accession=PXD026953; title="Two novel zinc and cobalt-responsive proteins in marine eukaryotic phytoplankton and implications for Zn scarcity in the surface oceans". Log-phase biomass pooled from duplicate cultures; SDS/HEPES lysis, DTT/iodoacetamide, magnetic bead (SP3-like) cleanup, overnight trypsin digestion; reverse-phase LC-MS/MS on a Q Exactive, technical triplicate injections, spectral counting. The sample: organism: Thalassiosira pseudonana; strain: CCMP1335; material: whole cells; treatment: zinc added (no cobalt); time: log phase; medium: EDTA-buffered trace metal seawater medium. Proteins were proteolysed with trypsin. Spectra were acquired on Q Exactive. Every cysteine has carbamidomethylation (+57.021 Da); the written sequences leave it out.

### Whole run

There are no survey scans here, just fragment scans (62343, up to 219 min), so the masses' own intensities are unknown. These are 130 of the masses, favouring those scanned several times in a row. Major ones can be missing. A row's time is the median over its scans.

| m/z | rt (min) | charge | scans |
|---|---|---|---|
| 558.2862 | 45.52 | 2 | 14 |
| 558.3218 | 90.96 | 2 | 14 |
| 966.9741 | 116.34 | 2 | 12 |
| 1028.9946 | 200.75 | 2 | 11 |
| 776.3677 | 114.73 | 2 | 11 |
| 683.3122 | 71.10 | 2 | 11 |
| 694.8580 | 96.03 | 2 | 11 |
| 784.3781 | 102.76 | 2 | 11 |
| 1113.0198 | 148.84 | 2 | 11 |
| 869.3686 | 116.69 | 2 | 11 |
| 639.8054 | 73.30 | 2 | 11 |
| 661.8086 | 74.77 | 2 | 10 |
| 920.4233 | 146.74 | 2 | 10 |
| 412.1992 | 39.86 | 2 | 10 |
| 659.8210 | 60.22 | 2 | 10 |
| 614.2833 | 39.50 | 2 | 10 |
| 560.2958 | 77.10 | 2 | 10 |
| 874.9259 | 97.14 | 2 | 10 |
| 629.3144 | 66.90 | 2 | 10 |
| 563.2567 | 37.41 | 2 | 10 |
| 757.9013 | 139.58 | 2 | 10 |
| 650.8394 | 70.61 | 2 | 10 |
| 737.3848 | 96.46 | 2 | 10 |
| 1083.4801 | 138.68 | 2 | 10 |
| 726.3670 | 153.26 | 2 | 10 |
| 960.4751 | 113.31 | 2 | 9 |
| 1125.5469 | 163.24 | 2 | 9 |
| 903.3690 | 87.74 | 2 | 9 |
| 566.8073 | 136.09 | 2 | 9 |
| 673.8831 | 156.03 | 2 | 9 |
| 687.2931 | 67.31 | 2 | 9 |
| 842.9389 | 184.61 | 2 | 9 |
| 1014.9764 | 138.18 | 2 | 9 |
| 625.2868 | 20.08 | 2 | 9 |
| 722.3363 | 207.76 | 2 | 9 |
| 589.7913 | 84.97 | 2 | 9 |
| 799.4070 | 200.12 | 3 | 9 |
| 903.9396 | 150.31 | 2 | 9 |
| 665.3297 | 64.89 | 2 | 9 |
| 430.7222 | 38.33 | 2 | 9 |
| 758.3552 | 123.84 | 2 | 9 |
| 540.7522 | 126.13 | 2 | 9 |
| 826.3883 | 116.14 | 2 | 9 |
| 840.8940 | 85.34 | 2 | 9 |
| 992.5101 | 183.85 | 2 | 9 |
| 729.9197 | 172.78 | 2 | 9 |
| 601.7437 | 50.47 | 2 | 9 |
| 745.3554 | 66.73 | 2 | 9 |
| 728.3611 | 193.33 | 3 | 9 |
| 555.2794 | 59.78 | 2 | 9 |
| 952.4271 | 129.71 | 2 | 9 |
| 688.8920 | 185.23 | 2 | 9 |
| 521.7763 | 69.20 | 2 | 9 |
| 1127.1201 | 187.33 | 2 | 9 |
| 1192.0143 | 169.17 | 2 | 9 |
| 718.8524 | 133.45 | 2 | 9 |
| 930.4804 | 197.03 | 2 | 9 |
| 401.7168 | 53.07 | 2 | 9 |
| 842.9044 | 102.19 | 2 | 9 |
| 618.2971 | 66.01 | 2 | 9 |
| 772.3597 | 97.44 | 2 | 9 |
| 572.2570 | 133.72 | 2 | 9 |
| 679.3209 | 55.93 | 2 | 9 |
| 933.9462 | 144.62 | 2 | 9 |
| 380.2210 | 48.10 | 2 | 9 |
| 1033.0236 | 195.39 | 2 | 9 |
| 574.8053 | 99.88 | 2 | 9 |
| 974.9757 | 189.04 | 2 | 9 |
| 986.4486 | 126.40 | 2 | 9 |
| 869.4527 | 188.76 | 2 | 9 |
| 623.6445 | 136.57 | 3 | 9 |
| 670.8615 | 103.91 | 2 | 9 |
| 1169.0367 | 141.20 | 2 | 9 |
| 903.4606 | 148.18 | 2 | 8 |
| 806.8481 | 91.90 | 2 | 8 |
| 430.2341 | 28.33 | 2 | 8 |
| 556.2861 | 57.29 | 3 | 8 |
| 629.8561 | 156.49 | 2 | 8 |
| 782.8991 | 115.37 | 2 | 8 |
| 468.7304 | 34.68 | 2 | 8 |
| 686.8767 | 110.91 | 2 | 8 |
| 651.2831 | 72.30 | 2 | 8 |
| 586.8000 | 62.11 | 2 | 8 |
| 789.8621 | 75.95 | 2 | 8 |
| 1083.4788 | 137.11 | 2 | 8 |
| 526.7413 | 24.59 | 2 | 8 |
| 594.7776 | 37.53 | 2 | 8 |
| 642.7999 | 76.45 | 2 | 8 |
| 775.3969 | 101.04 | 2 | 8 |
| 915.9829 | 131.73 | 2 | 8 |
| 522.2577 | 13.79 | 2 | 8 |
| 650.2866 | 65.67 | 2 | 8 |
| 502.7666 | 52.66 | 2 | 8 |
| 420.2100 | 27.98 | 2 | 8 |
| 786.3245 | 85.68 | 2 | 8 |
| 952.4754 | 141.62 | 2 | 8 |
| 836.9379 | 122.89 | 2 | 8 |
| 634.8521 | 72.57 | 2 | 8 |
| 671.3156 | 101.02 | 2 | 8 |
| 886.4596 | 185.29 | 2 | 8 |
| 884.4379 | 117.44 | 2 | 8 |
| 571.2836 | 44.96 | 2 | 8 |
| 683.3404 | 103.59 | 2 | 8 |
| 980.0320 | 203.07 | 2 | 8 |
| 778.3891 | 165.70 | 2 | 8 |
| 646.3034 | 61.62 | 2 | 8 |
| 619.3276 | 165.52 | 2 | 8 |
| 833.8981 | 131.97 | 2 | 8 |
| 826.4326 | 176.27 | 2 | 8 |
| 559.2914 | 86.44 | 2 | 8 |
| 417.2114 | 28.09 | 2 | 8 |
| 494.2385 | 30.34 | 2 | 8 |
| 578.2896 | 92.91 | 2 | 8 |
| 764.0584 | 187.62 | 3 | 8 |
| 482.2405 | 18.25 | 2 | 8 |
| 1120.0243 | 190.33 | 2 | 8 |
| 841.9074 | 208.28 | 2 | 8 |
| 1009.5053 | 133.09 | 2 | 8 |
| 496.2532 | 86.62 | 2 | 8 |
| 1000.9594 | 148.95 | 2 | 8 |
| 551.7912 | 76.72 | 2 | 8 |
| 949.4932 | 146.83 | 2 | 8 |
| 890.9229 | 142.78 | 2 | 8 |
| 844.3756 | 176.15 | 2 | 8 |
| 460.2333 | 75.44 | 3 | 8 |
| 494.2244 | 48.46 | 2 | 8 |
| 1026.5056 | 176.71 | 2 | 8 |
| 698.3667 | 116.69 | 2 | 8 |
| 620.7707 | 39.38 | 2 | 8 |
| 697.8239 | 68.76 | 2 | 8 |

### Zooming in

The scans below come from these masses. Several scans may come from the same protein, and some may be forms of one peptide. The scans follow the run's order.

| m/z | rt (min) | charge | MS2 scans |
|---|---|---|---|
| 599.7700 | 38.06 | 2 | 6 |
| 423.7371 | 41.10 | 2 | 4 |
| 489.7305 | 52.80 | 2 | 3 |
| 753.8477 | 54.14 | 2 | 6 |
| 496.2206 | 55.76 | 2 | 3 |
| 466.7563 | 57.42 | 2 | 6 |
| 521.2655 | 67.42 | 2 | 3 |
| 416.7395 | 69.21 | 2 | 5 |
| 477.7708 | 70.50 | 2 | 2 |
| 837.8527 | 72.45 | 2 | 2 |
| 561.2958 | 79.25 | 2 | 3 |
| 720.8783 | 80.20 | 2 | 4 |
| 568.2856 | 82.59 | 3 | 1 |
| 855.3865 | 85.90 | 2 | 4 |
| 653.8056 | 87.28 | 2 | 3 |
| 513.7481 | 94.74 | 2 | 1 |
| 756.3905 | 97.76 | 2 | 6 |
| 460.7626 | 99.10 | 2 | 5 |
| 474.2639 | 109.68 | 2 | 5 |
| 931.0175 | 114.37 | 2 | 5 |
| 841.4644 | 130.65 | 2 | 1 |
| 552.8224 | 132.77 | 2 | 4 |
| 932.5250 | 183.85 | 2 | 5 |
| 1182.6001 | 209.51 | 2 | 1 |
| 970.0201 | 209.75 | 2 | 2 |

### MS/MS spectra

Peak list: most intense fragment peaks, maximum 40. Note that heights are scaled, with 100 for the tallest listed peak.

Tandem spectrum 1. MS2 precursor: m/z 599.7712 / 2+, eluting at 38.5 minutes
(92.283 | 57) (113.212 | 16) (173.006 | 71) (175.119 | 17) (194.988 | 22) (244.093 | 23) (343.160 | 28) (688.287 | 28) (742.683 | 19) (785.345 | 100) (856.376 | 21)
Peaks accounted for: 785.345 is y7; 343.160 is b3; 688.287 is y6; 244.093 is b2; 856.376 is y8; 175.119 is y1
Best match: QDVAPPADDDR
Chance of being right: 0.99
Source protein: Dehydrogenase E1 component domain-containing protein (THAPSDRAFT_16169, B8C5Q0, Thalassiosira pseudonana)

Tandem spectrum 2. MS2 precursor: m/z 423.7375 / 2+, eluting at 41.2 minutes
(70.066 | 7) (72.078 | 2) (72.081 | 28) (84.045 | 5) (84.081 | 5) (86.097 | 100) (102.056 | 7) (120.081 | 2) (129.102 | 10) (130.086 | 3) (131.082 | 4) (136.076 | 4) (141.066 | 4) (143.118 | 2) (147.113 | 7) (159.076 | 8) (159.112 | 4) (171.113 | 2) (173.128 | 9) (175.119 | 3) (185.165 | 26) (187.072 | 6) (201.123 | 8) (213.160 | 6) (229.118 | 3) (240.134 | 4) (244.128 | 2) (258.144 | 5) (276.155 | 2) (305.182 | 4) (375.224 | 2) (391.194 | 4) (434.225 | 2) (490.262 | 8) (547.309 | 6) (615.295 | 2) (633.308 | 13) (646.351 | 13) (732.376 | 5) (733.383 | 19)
Peaks accounted for: 86.097 is imm L/I; 72.081 is imm V; 733.383 is y7; 646.351 is y6; 173.128 is a2; 201.123 is b2; 490.262 is y4; 102.056 is imm E; 84.045 is imm E-H2O; 258.144 is b3; 240.134 is b3-H2O; 391.194 is y3; 175.119 is y1; 244.128 is SGV internal
Best match: ISGVVSER
Chance of being right: 0.98
Source protein: CBS domain-containing protein (THAPSDRAFT_268840, B8C203, Thalassiosira pseudonana)

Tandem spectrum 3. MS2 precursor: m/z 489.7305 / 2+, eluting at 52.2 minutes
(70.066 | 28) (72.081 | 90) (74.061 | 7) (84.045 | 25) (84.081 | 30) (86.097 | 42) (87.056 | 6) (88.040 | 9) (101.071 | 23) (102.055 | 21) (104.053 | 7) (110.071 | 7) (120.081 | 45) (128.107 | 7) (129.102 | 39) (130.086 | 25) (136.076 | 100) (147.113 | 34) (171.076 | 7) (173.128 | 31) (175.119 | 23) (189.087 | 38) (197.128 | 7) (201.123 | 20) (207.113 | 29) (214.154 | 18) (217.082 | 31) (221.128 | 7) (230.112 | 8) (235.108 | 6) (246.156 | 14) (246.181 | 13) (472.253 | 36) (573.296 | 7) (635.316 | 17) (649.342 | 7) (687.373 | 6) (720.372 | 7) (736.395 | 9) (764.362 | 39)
Peaks accounted for: 120.081 is imm F; 472.253 is y4; 70.066 is imm P; 84.045 is imm E-H2O; 175.119 is y1; 102.055 is a1; 246.156 is y2; 720.372 is y6; 74.061 is imm T; 573.296 is y5
Best match: EEFTPEAR
Chance of being right: 0.98
Source protein: Phospho-2-dehydro-3-deoxyheptonate aldolase (THAPSDRAFT_2790, B8BVC7, Thalassiosira pseudonana)

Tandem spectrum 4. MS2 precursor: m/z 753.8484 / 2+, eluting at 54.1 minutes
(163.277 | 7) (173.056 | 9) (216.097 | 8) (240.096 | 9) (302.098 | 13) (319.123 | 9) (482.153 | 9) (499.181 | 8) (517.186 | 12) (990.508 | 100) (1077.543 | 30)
Peaks accounted for: 990.508 is y10; 1077.543 is y11; 302.098 is b3; 517.186 is b5; 173.056 is b2; 499.181 is b5-H2O; 216.097 is QS internal
Best match: DGEQSPGATLTSSEK
Chance of being right: 0.90
Source protein: 2-isopropylmalate synthase (THAPSDRAFT_20928, B8BRI7, Thalassiosira pseudonana)

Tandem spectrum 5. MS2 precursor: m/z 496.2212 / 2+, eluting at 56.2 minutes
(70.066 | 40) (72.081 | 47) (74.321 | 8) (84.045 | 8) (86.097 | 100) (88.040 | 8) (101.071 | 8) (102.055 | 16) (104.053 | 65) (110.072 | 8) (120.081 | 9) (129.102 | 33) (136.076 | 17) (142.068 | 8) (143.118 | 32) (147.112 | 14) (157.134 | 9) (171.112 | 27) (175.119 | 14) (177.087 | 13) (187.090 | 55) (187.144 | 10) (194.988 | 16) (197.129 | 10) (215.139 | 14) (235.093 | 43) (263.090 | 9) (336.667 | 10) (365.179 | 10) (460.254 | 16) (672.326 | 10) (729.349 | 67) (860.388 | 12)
Peaks accounted for: 729.349 is y7; 104.053 is imm M; 72.081 is imm V; 235.093 is a2; 70.066 is imm P; 460.254 is y4; 102.055 is imm E; 175.119 is y1; 860.388 is y8; 365.179 is y7^2; 336.667 is y6^2; 672.326 is y6; 263.090 is b2; 84.045 is imm E-H2O; 88.040 is imm D
Best match: MMGPDGVER
Chance of being right: 0.99
Source protein: 2-isopropylmalate synthase (THAPSDRAFT_20928, B8BRI7, Thalassiosira pseudonana)

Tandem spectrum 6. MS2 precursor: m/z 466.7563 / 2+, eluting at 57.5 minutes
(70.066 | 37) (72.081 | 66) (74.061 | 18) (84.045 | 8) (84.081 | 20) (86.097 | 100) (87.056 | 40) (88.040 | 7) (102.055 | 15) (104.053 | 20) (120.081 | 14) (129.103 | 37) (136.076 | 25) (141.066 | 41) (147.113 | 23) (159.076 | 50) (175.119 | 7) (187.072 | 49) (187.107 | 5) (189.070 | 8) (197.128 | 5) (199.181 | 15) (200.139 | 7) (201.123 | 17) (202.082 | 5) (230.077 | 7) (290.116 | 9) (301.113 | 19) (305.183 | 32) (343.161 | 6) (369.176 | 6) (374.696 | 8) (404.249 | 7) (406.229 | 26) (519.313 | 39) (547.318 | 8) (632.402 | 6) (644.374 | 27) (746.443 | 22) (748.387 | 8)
Peaks accounted for: 86.097 is imm L/I; 159.076 is a2; 187.072 is b2; 87.056 is imm N; 519.313 is y5; 129.103 is y1-H2O; 305.183 is y3; 406.229 is y4; 147.113 is y1; 746.443 is y7; 84.081 is imm K-NH3; 301.113 is b3; 74.061 is imm T; 230.077 is DN internal; 88.040 is imm D; 343.161 is DNI internal; 632.402 is y6; 202.082 is DN-CO internal
Best match: ADNILTGTK
Chance of being right: 0.99
Source protein: inositol-3-phosphate synthase (THAPSDRAFT_36788, B8CA22, Thalassiosira pseudonana)

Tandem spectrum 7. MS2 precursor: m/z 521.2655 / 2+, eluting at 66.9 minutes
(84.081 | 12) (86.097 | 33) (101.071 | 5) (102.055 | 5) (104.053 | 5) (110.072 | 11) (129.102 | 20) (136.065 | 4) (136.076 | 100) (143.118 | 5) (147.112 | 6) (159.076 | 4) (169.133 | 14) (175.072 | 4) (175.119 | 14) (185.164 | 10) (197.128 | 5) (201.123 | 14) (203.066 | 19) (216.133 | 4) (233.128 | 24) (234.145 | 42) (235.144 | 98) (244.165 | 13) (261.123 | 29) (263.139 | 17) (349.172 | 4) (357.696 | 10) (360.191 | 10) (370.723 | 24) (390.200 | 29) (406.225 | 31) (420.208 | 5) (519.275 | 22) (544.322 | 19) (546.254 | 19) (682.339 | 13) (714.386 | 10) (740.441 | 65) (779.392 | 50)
Peaks accounted for: 136.076 is imm Y; 235.144 is a2; 779.392 is y7; 234.145 is y2; 261.123 is PY internal; 390.200 is y7^2; 233.128 is PY-CO internal; 519.275 is y5; 129.102 is y1-H2O; 546.254 is PYVAD internal; 203.066 is DS internal; 263.139 is b2; 169.133 is VP-CO internal; 682.339 is y6; 84.081 is imm K-NH3; 360.191 is b3; 147.112 is y1; 197.128 is VP internal; 420.208 is y4; 175.072 is DS-CO internal; 349.172 is y3; 216.133 is y2-H2O
Best match: YVPYVADSK
Chance of being right: 0.99
Source protein: inositol-3-phosphate synthase (THAPSDRAFT_36788, B8CA22, Thalassiosira pseudonana)

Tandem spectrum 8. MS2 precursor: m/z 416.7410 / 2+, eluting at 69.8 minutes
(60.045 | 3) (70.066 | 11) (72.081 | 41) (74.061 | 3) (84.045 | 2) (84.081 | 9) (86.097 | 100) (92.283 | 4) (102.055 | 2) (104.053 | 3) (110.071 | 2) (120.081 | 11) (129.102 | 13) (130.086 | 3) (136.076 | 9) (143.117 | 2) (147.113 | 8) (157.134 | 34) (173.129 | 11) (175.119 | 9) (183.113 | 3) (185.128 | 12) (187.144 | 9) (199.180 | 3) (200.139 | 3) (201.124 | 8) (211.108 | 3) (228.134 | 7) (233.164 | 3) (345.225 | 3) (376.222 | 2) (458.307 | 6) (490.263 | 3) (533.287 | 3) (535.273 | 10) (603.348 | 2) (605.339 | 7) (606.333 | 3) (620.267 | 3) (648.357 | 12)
Peaks accounted for: 86.097 is imm L/I; 72.081 is imm V; 157.134 is a2; 129.102 is y1-H2O; 648.357 is y6; 185.128 is b2; 173.129 is IS-CO internal; 535.273 is y5; 84.081 is imm K-NH3; 147.113 is y1; 201.124 is IS internal; 183.113 is IS-H2O internal; 130.086 is y1-NH3; 60.045 is imm S
Best match: ALISVSDK
Chance of being right: 0.40
Competing matches: none of these, probability 0.60
Source protein: Probable bifunctional purine synthesis protein (THAPSDRAFT_28330, B8C300, Thalassiosira pseudonana), if the peptide is right

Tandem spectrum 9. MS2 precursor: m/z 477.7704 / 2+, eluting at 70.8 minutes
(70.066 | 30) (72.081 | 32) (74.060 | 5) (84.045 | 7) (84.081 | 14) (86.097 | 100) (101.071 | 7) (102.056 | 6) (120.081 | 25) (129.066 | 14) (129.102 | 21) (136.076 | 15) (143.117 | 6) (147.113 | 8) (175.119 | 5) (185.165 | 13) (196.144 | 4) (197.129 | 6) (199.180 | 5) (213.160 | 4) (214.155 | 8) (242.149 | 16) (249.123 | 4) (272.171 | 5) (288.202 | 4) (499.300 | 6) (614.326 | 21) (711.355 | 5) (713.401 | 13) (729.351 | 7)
Peaks accounted for: 86.097 is imm L/I; 72.081 is imm V; 70.066 is imm P; 614.326 is y5; 242.149 is b3; 129.066 is b2; 713.401 is y6; 185.165 is LV-CO internal; 214.155 is a3; 101.071 is a2; 84.045 is imm Q-NH3; 499.300 is y4; 175.119 is y1; 272.171 is y2; 213.160 is LV internal
Best match: AGLVDVQPR
Chance of being right: 0.99
Source protein: glutamine--tRNA ligase (THAPSDRAFT_260900, B8BQK8, Thalassiosira pseudonana)

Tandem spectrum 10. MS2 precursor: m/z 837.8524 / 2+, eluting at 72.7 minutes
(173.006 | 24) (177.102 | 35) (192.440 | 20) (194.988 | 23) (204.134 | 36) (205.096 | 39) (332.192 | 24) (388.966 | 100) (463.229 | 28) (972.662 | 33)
Peaks accounted for: 205.096 is b2; 204.134 is y2; 177.102 is a2; 463.229 is y4; 332.192 is y3
Best match: GFENACNQQYMQGK
Chance of being right: 0.90
Source protein: Dehydrogenase E1 component domain-containing protein (THAPSDRAFT_16169, B8C5Q0, Thalassiosira pseudonana)

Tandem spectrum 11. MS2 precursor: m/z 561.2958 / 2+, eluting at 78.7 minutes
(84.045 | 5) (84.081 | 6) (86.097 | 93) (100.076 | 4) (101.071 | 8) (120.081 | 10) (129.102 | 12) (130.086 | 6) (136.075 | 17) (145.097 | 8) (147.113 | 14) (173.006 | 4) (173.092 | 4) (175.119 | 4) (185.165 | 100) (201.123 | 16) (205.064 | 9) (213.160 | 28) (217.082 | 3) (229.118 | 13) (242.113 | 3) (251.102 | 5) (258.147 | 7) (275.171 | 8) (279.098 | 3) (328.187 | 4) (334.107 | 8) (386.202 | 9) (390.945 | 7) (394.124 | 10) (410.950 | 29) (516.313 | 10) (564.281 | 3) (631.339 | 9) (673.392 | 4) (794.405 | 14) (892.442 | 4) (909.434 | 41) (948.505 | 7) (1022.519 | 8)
Peaks accounted for: 185.165 is a2; 86.097 is imm L/I; 909.434 is y7; 213.160 is b2; 136.075 is imm Y; 201.123 is LD-CO internal; 147.113 is y1; 794.405 is y6; 229.118 is LD internal; 129.102 is y1-H2O; 516.313 is y4; 394.124 is DYD internal; 386.202 is y3-NH3; 631.339 is y5; 101.071 is imm Q; 275.171 is y2; 1022.519 is y8; 258.147 is y2-NH3; 84.081 is imm K-NH3; 130.086 is y1-NH3; 84.045 is imm Q-NH3; 251.102 is DY-CO internal; 328.187 is b3; 279.098 is DY internal
Best match: VLDYDLQQK
Chance of being right: 0.99
Source protein: inositol-3-phosphate synthase (THAPSDRAFT_36788, B8CA22, Thalassiosira pseudonana)

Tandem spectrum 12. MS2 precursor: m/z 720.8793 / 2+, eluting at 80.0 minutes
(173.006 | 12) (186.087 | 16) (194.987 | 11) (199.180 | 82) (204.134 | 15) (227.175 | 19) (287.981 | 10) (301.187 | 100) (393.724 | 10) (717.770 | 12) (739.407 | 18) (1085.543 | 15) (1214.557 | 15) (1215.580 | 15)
Peaks accounted for: 301.187 is y3; 199.180 is a2; 227.175 is b2; 739.407 is y7; 204.134 is y2; 1085.543 is y10
Best match: IIETMNPQNVPGK
Chance of being right: 0.90
Source protein: Phospho-2-dehydro-3-deoxyheptonate aldolase (THAPSDRAFT_2790, B8BVC7, Thalassiosira pseudonana)

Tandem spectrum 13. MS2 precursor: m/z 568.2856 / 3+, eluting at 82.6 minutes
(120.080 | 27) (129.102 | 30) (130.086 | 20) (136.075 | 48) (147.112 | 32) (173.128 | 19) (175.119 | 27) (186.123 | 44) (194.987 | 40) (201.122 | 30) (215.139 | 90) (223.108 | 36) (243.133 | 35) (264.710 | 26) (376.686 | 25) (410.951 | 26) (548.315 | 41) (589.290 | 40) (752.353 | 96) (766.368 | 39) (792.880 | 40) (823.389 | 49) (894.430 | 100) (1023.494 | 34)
Peaks accounted for: nothing assigned
Best match: not identified

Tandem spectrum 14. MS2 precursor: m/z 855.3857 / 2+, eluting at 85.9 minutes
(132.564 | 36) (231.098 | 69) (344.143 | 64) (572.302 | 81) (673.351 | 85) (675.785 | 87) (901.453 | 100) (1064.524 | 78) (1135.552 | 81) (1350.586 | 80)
Peaks accounted for: 901.453 is y9; 673.351 is y7; 1135.552 is y11; 572.302 is y6; 1064.524 is y10; 344.143 is b3
Best match: DVECAAYEVTPDAAAK
Chance of being right: 0.90
Source protein: Probable bifunctional purine synthesis protein (THAPSDRAFT_28330, B8C300, Thalassiosira pseudonana)

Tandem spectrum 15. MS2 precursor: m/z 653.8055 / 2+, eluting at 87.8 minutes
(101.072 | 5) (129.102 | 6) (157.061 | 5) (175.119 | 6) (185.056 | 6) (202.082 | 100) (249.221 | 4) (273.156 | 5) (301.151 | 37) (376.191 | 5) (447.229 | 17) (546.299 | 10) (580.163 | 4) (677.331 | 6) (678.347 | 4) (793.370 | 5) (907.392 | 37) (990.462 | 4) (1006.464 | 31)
Peaks accounted for: 202.082 is b2; 907.392 is y8; 301.151 is b3; 1006.464 is y9; 447.229 is y4; 546.299 is y5; 677.331 is y6; 185.056 is b2-NH3; 175.119 is y1; 376.191 is y3; 273.156 is a3
Best match: SNVVDDMVASNR
Chance of being right: 0.99
Source protein: inositol-3-phosphate synthase (THAPSDRAFT_36788, B8CA22, Thalassiosira pseudonana)

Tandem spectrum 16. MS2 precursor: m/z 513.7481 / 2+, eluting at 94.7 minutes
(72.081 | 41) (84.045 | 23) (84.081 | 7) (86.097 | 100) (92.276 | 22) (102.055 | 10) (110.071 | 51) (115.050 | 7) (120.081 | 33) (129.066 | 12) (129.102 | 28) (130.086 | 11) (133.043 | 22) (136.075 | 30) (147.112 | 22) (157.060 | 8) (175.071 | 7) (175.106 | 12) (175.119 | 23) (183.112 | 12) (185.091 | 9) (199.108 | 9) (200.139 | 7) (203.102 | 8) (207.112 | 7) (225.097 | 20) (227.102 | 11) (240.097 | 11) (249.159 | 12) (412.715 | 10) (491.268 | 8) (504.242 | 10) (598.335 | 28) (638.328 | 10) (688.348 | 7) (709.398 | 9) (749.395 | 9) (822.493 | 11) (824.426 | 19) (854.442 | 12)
Peaks accounted for: nothing assigned
Best match: no reliable match

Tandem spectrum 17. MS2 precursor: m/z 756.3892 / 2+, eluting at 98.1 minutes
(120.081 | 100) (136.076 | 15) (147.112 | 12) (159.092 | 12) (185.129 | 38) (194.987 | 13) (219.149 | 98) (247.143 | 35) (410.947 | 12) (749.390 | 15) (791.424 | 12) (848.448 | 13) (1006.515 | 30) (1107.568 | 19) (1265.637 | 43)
Peaks accounted for: 120.081 is imm F; 219.149 is a2; 1265.637 is y13; 247.143 is b2; 1006.515 is y10; 1107.568 is y11; 136.076 is imm Y; 848.448 is y8; 791.424 is y7; 147.112 is y1
Best match: FVSATGTGPVDAVYK
Chance of being right: 0.90
Source protein: 2-isopropylmalate synthase (THAPSDRAFT_20928, B8BRI7, Thalassiosira pseudonana)

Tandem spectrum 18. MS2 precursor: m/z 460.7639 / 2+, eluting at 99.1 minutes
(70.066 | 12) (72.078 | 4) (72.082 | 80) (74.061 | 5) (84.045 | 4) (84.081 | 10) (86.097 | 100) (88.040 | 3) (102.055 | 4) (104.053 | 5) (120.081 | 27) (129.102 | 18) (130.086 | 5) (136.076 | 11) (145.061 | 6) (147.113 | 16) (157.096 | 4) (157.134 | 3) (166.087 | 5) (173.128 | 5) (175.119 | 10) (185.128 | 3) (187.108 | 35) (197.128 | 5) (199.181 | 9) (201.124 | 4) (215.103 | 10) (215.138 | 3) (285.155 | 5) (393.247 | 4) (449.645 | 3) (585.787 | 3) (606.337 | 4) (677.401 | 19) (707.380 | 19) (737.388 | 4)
Peaks accounted for: nothing assigned
Best match: no reliable match

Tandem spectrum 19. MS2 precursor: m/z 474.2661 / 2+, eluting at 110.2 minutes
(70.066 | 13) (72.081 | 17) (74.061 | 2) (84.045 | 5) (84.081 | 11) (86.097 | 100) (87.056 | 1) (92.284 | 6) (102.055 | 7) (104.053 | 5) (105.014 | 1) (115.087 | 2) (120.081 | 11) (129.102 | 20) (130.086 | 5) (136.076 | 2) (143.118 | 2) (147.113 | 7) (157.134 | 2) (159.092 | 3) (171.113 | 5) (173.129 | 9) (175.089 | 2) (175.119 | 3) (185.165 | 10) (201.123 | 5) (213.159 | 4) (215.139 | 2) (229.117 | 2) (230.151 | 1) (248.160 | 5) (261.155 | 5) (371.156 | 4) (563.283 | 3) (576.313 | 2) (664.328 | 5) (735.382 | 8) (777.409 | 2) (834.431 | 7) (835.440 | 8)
Peaks accounted for: 86.097 is imm L/I; 129.102 is y1-H2O; 84.081 is imm K-NH3; 835.440 is y7+i; 834.431 is y7; 102.055 is imm E; 147.113 is y1; 171.113 is b2; 248.160 is y2; 84.045 is imm E-H2O; 664.328 is y5; 130.086 is y1-NH3; 159.092 is imm W; 563.283 is y4; 143.118 is a2; 215.139 is LT internal; 74.061 is imm T; 777.409 is y6; 230.151 is y2-H2O
Best match: LGLTWETK
Chance of being right: 0.90
Source protein: inositol-3-phosphate synthase (THAPSDRAFT_36788, B8CA22, Thalassiosira pseudonana)

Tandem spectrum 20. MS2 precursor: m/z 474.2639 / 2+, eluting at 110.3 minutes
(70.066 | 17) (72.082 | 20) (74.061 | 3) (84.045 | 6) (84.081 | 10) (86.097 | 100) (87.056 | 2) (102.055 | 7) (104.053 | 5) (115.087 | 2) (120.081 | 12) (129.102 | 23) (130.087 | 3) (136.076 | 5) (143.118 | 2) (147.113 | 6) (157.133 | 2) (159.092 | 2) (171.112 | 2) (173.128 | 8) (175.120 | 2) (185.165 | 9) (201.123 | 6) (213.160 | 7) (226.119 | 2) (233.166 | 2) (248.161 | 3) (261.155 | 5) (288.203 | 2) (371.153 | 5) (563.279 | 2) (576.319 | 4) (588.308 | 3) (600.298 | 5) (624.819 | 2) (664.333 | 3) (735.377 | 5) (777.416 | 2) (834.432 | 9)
The same precursor as scan 19 and at about the same time. Shared peaks include scan 19's b2, y1, y2, y4, y5, y6 and y7.
Peaks accounted for: 86.097 is imm L/I; 129.102 is y1-H2O; 84.081 is imm K-NH3; 834.432 is y7; 102.055 is imm E; 147.113 is y1; 84.045 is imm E-H2O; 664.333 is y5; 74.061 is imm T; 248.161 is y2; 130.087 is y1-NH3; 563.279 is y4; 171.112 is b2; 777.416 is y6; 143.118 is a2; 159.092 is imm W
Best match: LGLTWETK
Chance of being right: 0.99
Source protein: inositol-3-phosphate synthase (THAPSDRAFT_36788, B8CA22, Thalassiosira pseudonana)

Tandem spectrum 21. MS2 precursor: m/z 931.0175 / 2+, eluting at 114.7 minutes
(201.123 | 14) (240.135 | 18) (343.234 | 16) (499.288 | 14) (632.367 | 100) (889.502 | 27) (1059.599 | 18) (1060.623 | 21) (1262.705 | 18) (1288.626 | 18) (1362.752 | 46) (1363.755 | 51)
Peaks accounted for: 632.367 is y6; 1363.755 is y14+i; 1362.752 is y14; 889.502 is y9; 1059.599 is y11; 240.135 is b3-H2O; 499.288 is b5; 201.123 is b2
Best match: VTGLQTTTGISGIPTSTVK
Chance of being right: 0.90
Source protein: 2-isopropylmalate synthase (THAPSDRAFT_20928, B8BRI7, Thalassiosira pseudonana)

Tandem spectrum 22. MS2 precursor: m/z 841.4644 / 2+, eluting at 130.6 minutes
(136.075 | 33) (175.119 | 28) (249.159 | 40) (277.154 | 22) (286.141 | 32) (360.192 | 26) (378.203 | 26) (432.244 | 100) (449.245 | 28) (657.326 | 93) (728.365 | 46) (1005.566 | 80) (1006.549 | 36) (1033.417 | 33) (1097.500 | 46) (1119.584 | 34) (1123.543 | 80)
Peaks accounted for: 432.244 is y4; 1005.566 is y9; 249.159 is a2; 1119.584 is y10; 136.075 is imm Y; 286.141 is PTS internal; 449.245 is b4; 360.192 is b3-H2O; 378.203 is b3; 277.154 is b2
Best match: LYTAINPVYITPTSK picked at isotope +1
Chance of being right: 0.90
Source protein: 2-isopropylmalate synthase (THAPSDRAFT_20928, B8BRI7, Thalassiosira pseudonana)

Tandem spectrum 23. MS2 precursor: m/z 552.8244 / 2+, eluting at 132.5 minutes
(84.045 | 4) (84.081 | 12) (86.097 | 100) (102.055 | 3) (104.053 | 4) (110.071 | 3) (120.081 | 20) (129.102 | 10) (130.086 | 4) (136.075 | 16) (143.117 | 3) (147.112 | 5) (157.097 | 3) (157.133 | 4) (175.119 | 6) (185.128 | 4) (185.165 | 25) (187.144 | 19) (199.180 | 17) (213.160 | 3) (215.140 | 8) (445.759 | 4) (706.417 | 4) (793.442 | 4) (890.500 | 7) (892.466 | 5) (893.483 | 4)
Peaks accounted for: 86.097 is imm L/I; 187.144 is a2; 136.075 is imm Y; 215.140 is b2; 890.500 is y8; 175.119 is y1; 185.128 is AL internal; 793.442 is y7; 445.759 is y8^2; 706.417 is y6; 157.133 is AL-CO internal
Best match: LTPSALAYLR
Chance of being right: 0.65
Competing matches: none of these, probability 0.35
Source protein: Probable bifunctional purine synthesis protein (THAPSDRAFT_28330, B8C300, Thalassiosira pseudonana), if the peptide is right

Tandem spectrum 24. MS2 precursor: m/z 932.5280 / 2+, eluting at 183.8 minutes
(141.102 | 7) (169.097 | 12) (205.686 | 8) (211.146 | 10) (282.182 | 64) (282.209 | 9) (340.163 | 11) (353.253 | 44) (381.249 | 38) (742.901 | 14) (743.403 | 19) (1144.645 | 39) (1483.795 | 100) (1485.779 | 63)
Peaks accounted for: 1483.795 is y14; 282.182 is b3; 353.253 is a4; 1144.645 is y10; 381.249 is b4; 169.097 is b2; 340.163 is PNGA internal; 211.146 is PL internal; 141.102 is a2
Best match: APLVPNGAPVVNALFTQR
Chance of being right: 0.60
Competing matches: none of these, probability 0.40
Source protein: inositol-3-phosphate synthase (THAPSDRAFT_36788, B8CA22, Thalassiosira pseudonana), if the peptide is right

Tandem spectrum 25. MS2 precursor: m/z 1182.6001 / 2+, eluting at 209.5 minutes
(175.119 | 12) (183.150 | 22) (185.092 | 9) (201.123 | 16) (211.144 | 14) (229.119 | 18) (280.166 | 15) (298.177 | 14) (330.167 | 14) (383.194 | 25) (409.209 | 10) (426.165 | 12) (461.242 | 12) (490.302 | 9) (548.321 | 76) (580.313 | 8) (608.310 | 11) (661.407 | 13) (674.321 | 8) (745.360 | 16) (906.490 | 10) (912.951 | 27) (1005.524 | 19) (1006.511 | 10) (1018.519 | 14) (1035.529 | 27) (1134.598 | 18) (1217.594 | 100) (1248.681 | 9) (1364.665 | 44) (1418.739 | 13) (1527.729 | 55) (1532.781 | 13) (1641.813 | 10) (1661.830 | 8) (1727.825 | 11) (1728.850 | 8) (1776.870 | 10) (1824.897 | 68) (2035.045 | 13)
Peaks accounted for: 1217.594 is y11; 1824.897 is y16; 1527.729 is y13; 1364.665 is y12; 912.951 is y16^2; 183.150 is PL-CO internal; 1005.524 is y9; 229.119 is b2; 745.360 is y7; 201.123 is a2; 280.166 is LPS-H2O internal; 211.144 is PL internal; 330.167 is b3; 298.177 is LPS internal; 2035.045 is y18; 175.119 is y1; 461.242 is PSIY internal; 608.310 is PSIYF internal; 409.209 is b4-H2O; 185.092 is PS internal; 674.321 is y6
Best match: DITPLPSIYFPDFIAANQGER
Chance of being right: 0.99
Source protein: inositol-3-phosphate synthase (THAPSDRAFT_36788, B8CA22, Thalassiosira pseudonana)

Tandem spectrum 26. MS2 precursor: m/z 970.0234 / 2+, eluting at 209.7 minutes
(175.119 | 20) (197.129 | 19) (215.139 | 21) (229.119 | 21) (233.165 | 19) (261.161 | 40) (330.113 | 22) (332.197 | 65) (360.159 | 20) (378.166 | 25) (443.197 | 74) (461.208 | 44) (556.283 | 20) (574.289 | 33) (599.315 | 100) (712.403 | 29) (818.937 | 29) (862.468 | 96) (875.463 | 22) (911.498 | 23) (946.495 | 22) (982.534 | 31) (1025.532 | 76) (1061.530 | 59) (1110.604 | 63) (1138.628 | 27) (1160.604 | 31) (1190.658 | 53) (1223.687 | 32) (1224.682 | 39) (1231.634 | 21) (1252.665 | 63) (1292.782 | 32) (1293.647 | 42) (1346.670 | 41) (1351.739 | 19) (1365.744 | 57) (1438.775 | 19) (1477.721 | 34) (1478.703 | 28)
Peaks accounted for: 862.468 is y8; 1025.532 is y9; 443.197 is b4-H2O; 1252.665 is y11; 1365.744 is y12; 461.208 is b4; 574.289 is b5; 229.119 is b2; 556.283 is b5-H2O; 360.159 is b3
Best match: IDMTILNLYPFEATVAK
Chance of being right: 0.90
Source protein: Probable bifunctional purine synthesis protein (THAPSDRAFT_28330, B8C300, Thalassiosira pseudonana)
Likely interfering peptide: LTSPTSQIQAYVFDVIR, 2+, precursor 969.52. Ions: 175.119 is y1; 215.139 is b2; 911.498 is y7; 982.534 is y8; 1110.604 is y9; 1223.687 is y10; 1351.739 is y11; 1438.775 is y12

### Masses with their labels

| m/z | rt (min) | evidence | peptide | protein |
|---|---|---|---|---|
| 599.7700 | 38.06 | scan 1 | QDVAPPADDDR | Dehydrogenase E1 component domain-containing protein (B8C5Q0) |
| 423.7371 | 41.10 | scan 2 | ISGVVSER | CBS domain-containing protein (B8C203) |
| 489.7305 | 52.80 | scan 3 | EEFTPEAR | Phospho-2-dehydro-3-deoxyheptonate aldolase (B8BVC7) |
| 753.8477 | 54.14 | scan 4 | DGEQSPGATLTSSEK | 2-isopropylmalate synthase (B8BRI7) |
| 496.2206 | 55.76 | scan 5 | MMGPDGVER | 2-isopropylmalate synthase (B8BRI7) |
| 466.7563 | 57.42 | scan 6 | ADNILTGTK | inositol-3-phosphate synthase (B8CA22) |
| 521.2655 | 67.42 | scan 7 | YVPYVADSK | inositol-3-phosphate synthase (B8CA22) |
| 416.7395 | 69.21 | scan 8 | ALISVSDK (only a guess) | Probable bifunctional purine synthesis protein (B8C300), if the peptide is right |
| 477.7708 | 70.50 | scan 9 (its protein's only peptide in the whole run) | AGLVDVQPR | glutamine--tRNA ligase (B8BQK8) (rests on one peptide) |
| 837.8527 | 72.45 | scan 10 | GFENACNQQYMQGK | Dehydrogenase E1 component domain-containing protein (B8C5Q0) |
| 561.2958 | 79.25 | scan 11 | VLDYDLQQK | inositol-3-phosphate synthase (B8CA22) |
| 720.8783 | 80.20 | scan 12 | IIETMNPQNVPGK | Phospho-2-dehydro-3-deoxyheptonate aldolase (B8BVC7) |
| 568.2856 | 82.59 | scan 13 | not assigned | - |
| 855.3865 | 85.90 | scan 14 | DVECAAYEVTPDAAAK | Probable bifunctional purine synthesis protein (B8C300) |
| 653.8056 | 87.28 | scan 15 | SNVVDDMVASNR | inositol-3-phosphate synthase (B8CA22) |
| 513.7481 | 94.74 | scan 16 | not assigned | - |
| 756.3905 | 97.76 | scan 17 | FVSATGTGPVDAVYK | 2-isopropylmalate synthase (B8BRI7) |
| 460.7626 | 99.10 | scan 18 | not assigned | - |
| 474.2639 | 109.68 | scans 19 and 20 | LGLTWETK | inositol-3-phosphate synthase (B8CA22) |
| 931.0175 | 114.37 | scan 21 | VTGLQTTTGISGIPTSTVK | 2-isopropylmalate synthase (B8BRI7) |
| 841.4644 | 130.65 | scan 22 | LYTAINPVYITPTSK picked at isotope +1 | 2-isopropylmalate synthase (B8BRI7) |
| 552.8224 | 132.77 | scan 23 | LTPSALAYLR (uncertain) | Probable bifunctional purine synthesis protein (B8C300), if the peptide is right |
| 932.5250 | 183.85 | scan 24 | APLVPNGAPVVNALFTQR (uncertain) | inositol-3-phosphate synthase (B8CA22), if the peptide is right |
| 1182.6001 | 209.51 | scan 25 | DITPLPSIYFPDFIAANQGER | inositol-3-phosphate synthase (B8CA22) |
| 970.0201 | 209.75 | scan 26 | IDMTILNLYPFEATVAK | Probable bifunctional purine synthesis protein (B8C300) |

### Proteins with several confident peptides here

- Scans 1 and 10: 2 peptides of Dehydrogenase E1 component domain-containing protein (THAPSDRAFT_16169, B8C5Q0, Thalassiosira pseudonana). These scans cover residues 21-34 and 148-158 of its 343 residues.
- Scans 3 and 12: 2 peptides of Phospho-2-dehydro-3-deoxyheptonate aldolase (THAPSDRAFT_2790, B8BVC7, Thalassiosira pseudonana). These scans cover residues 156-163 and 319-331 of its 484 residues.
- Scans 4, 5, 17, 21 and 22: 5 peptides of 2-isopropylmalate synthase (THAPSDRAFT_20928, B8BRI7, Thalassiosira pseudonana). These scans cover residues 95-109, 355-369 and 497-539 of its 658 residues.
- Scans 6, 7, 11, 15, 19, 20 and 25: 6 peptides of inositol-3-phosphate synthase (THAPSDRAFT_36788, B8CA22, Thalassiosira pseudonana). These scans cover residues 83-90, 156-164, 171-200, 358-369 and 386-394 of its 508 residues. Scan 24 may belong here too.
- Scans 14 and 26: 2 peptides of Probable bifunctional purine synthesis protein (THAPSDRAFT_28330, B8C300, Thalassiosira pseudonana). These scans cover residues 111-127 and 302-317 of its 616 residues. Scans 8 and 23 may belong here too.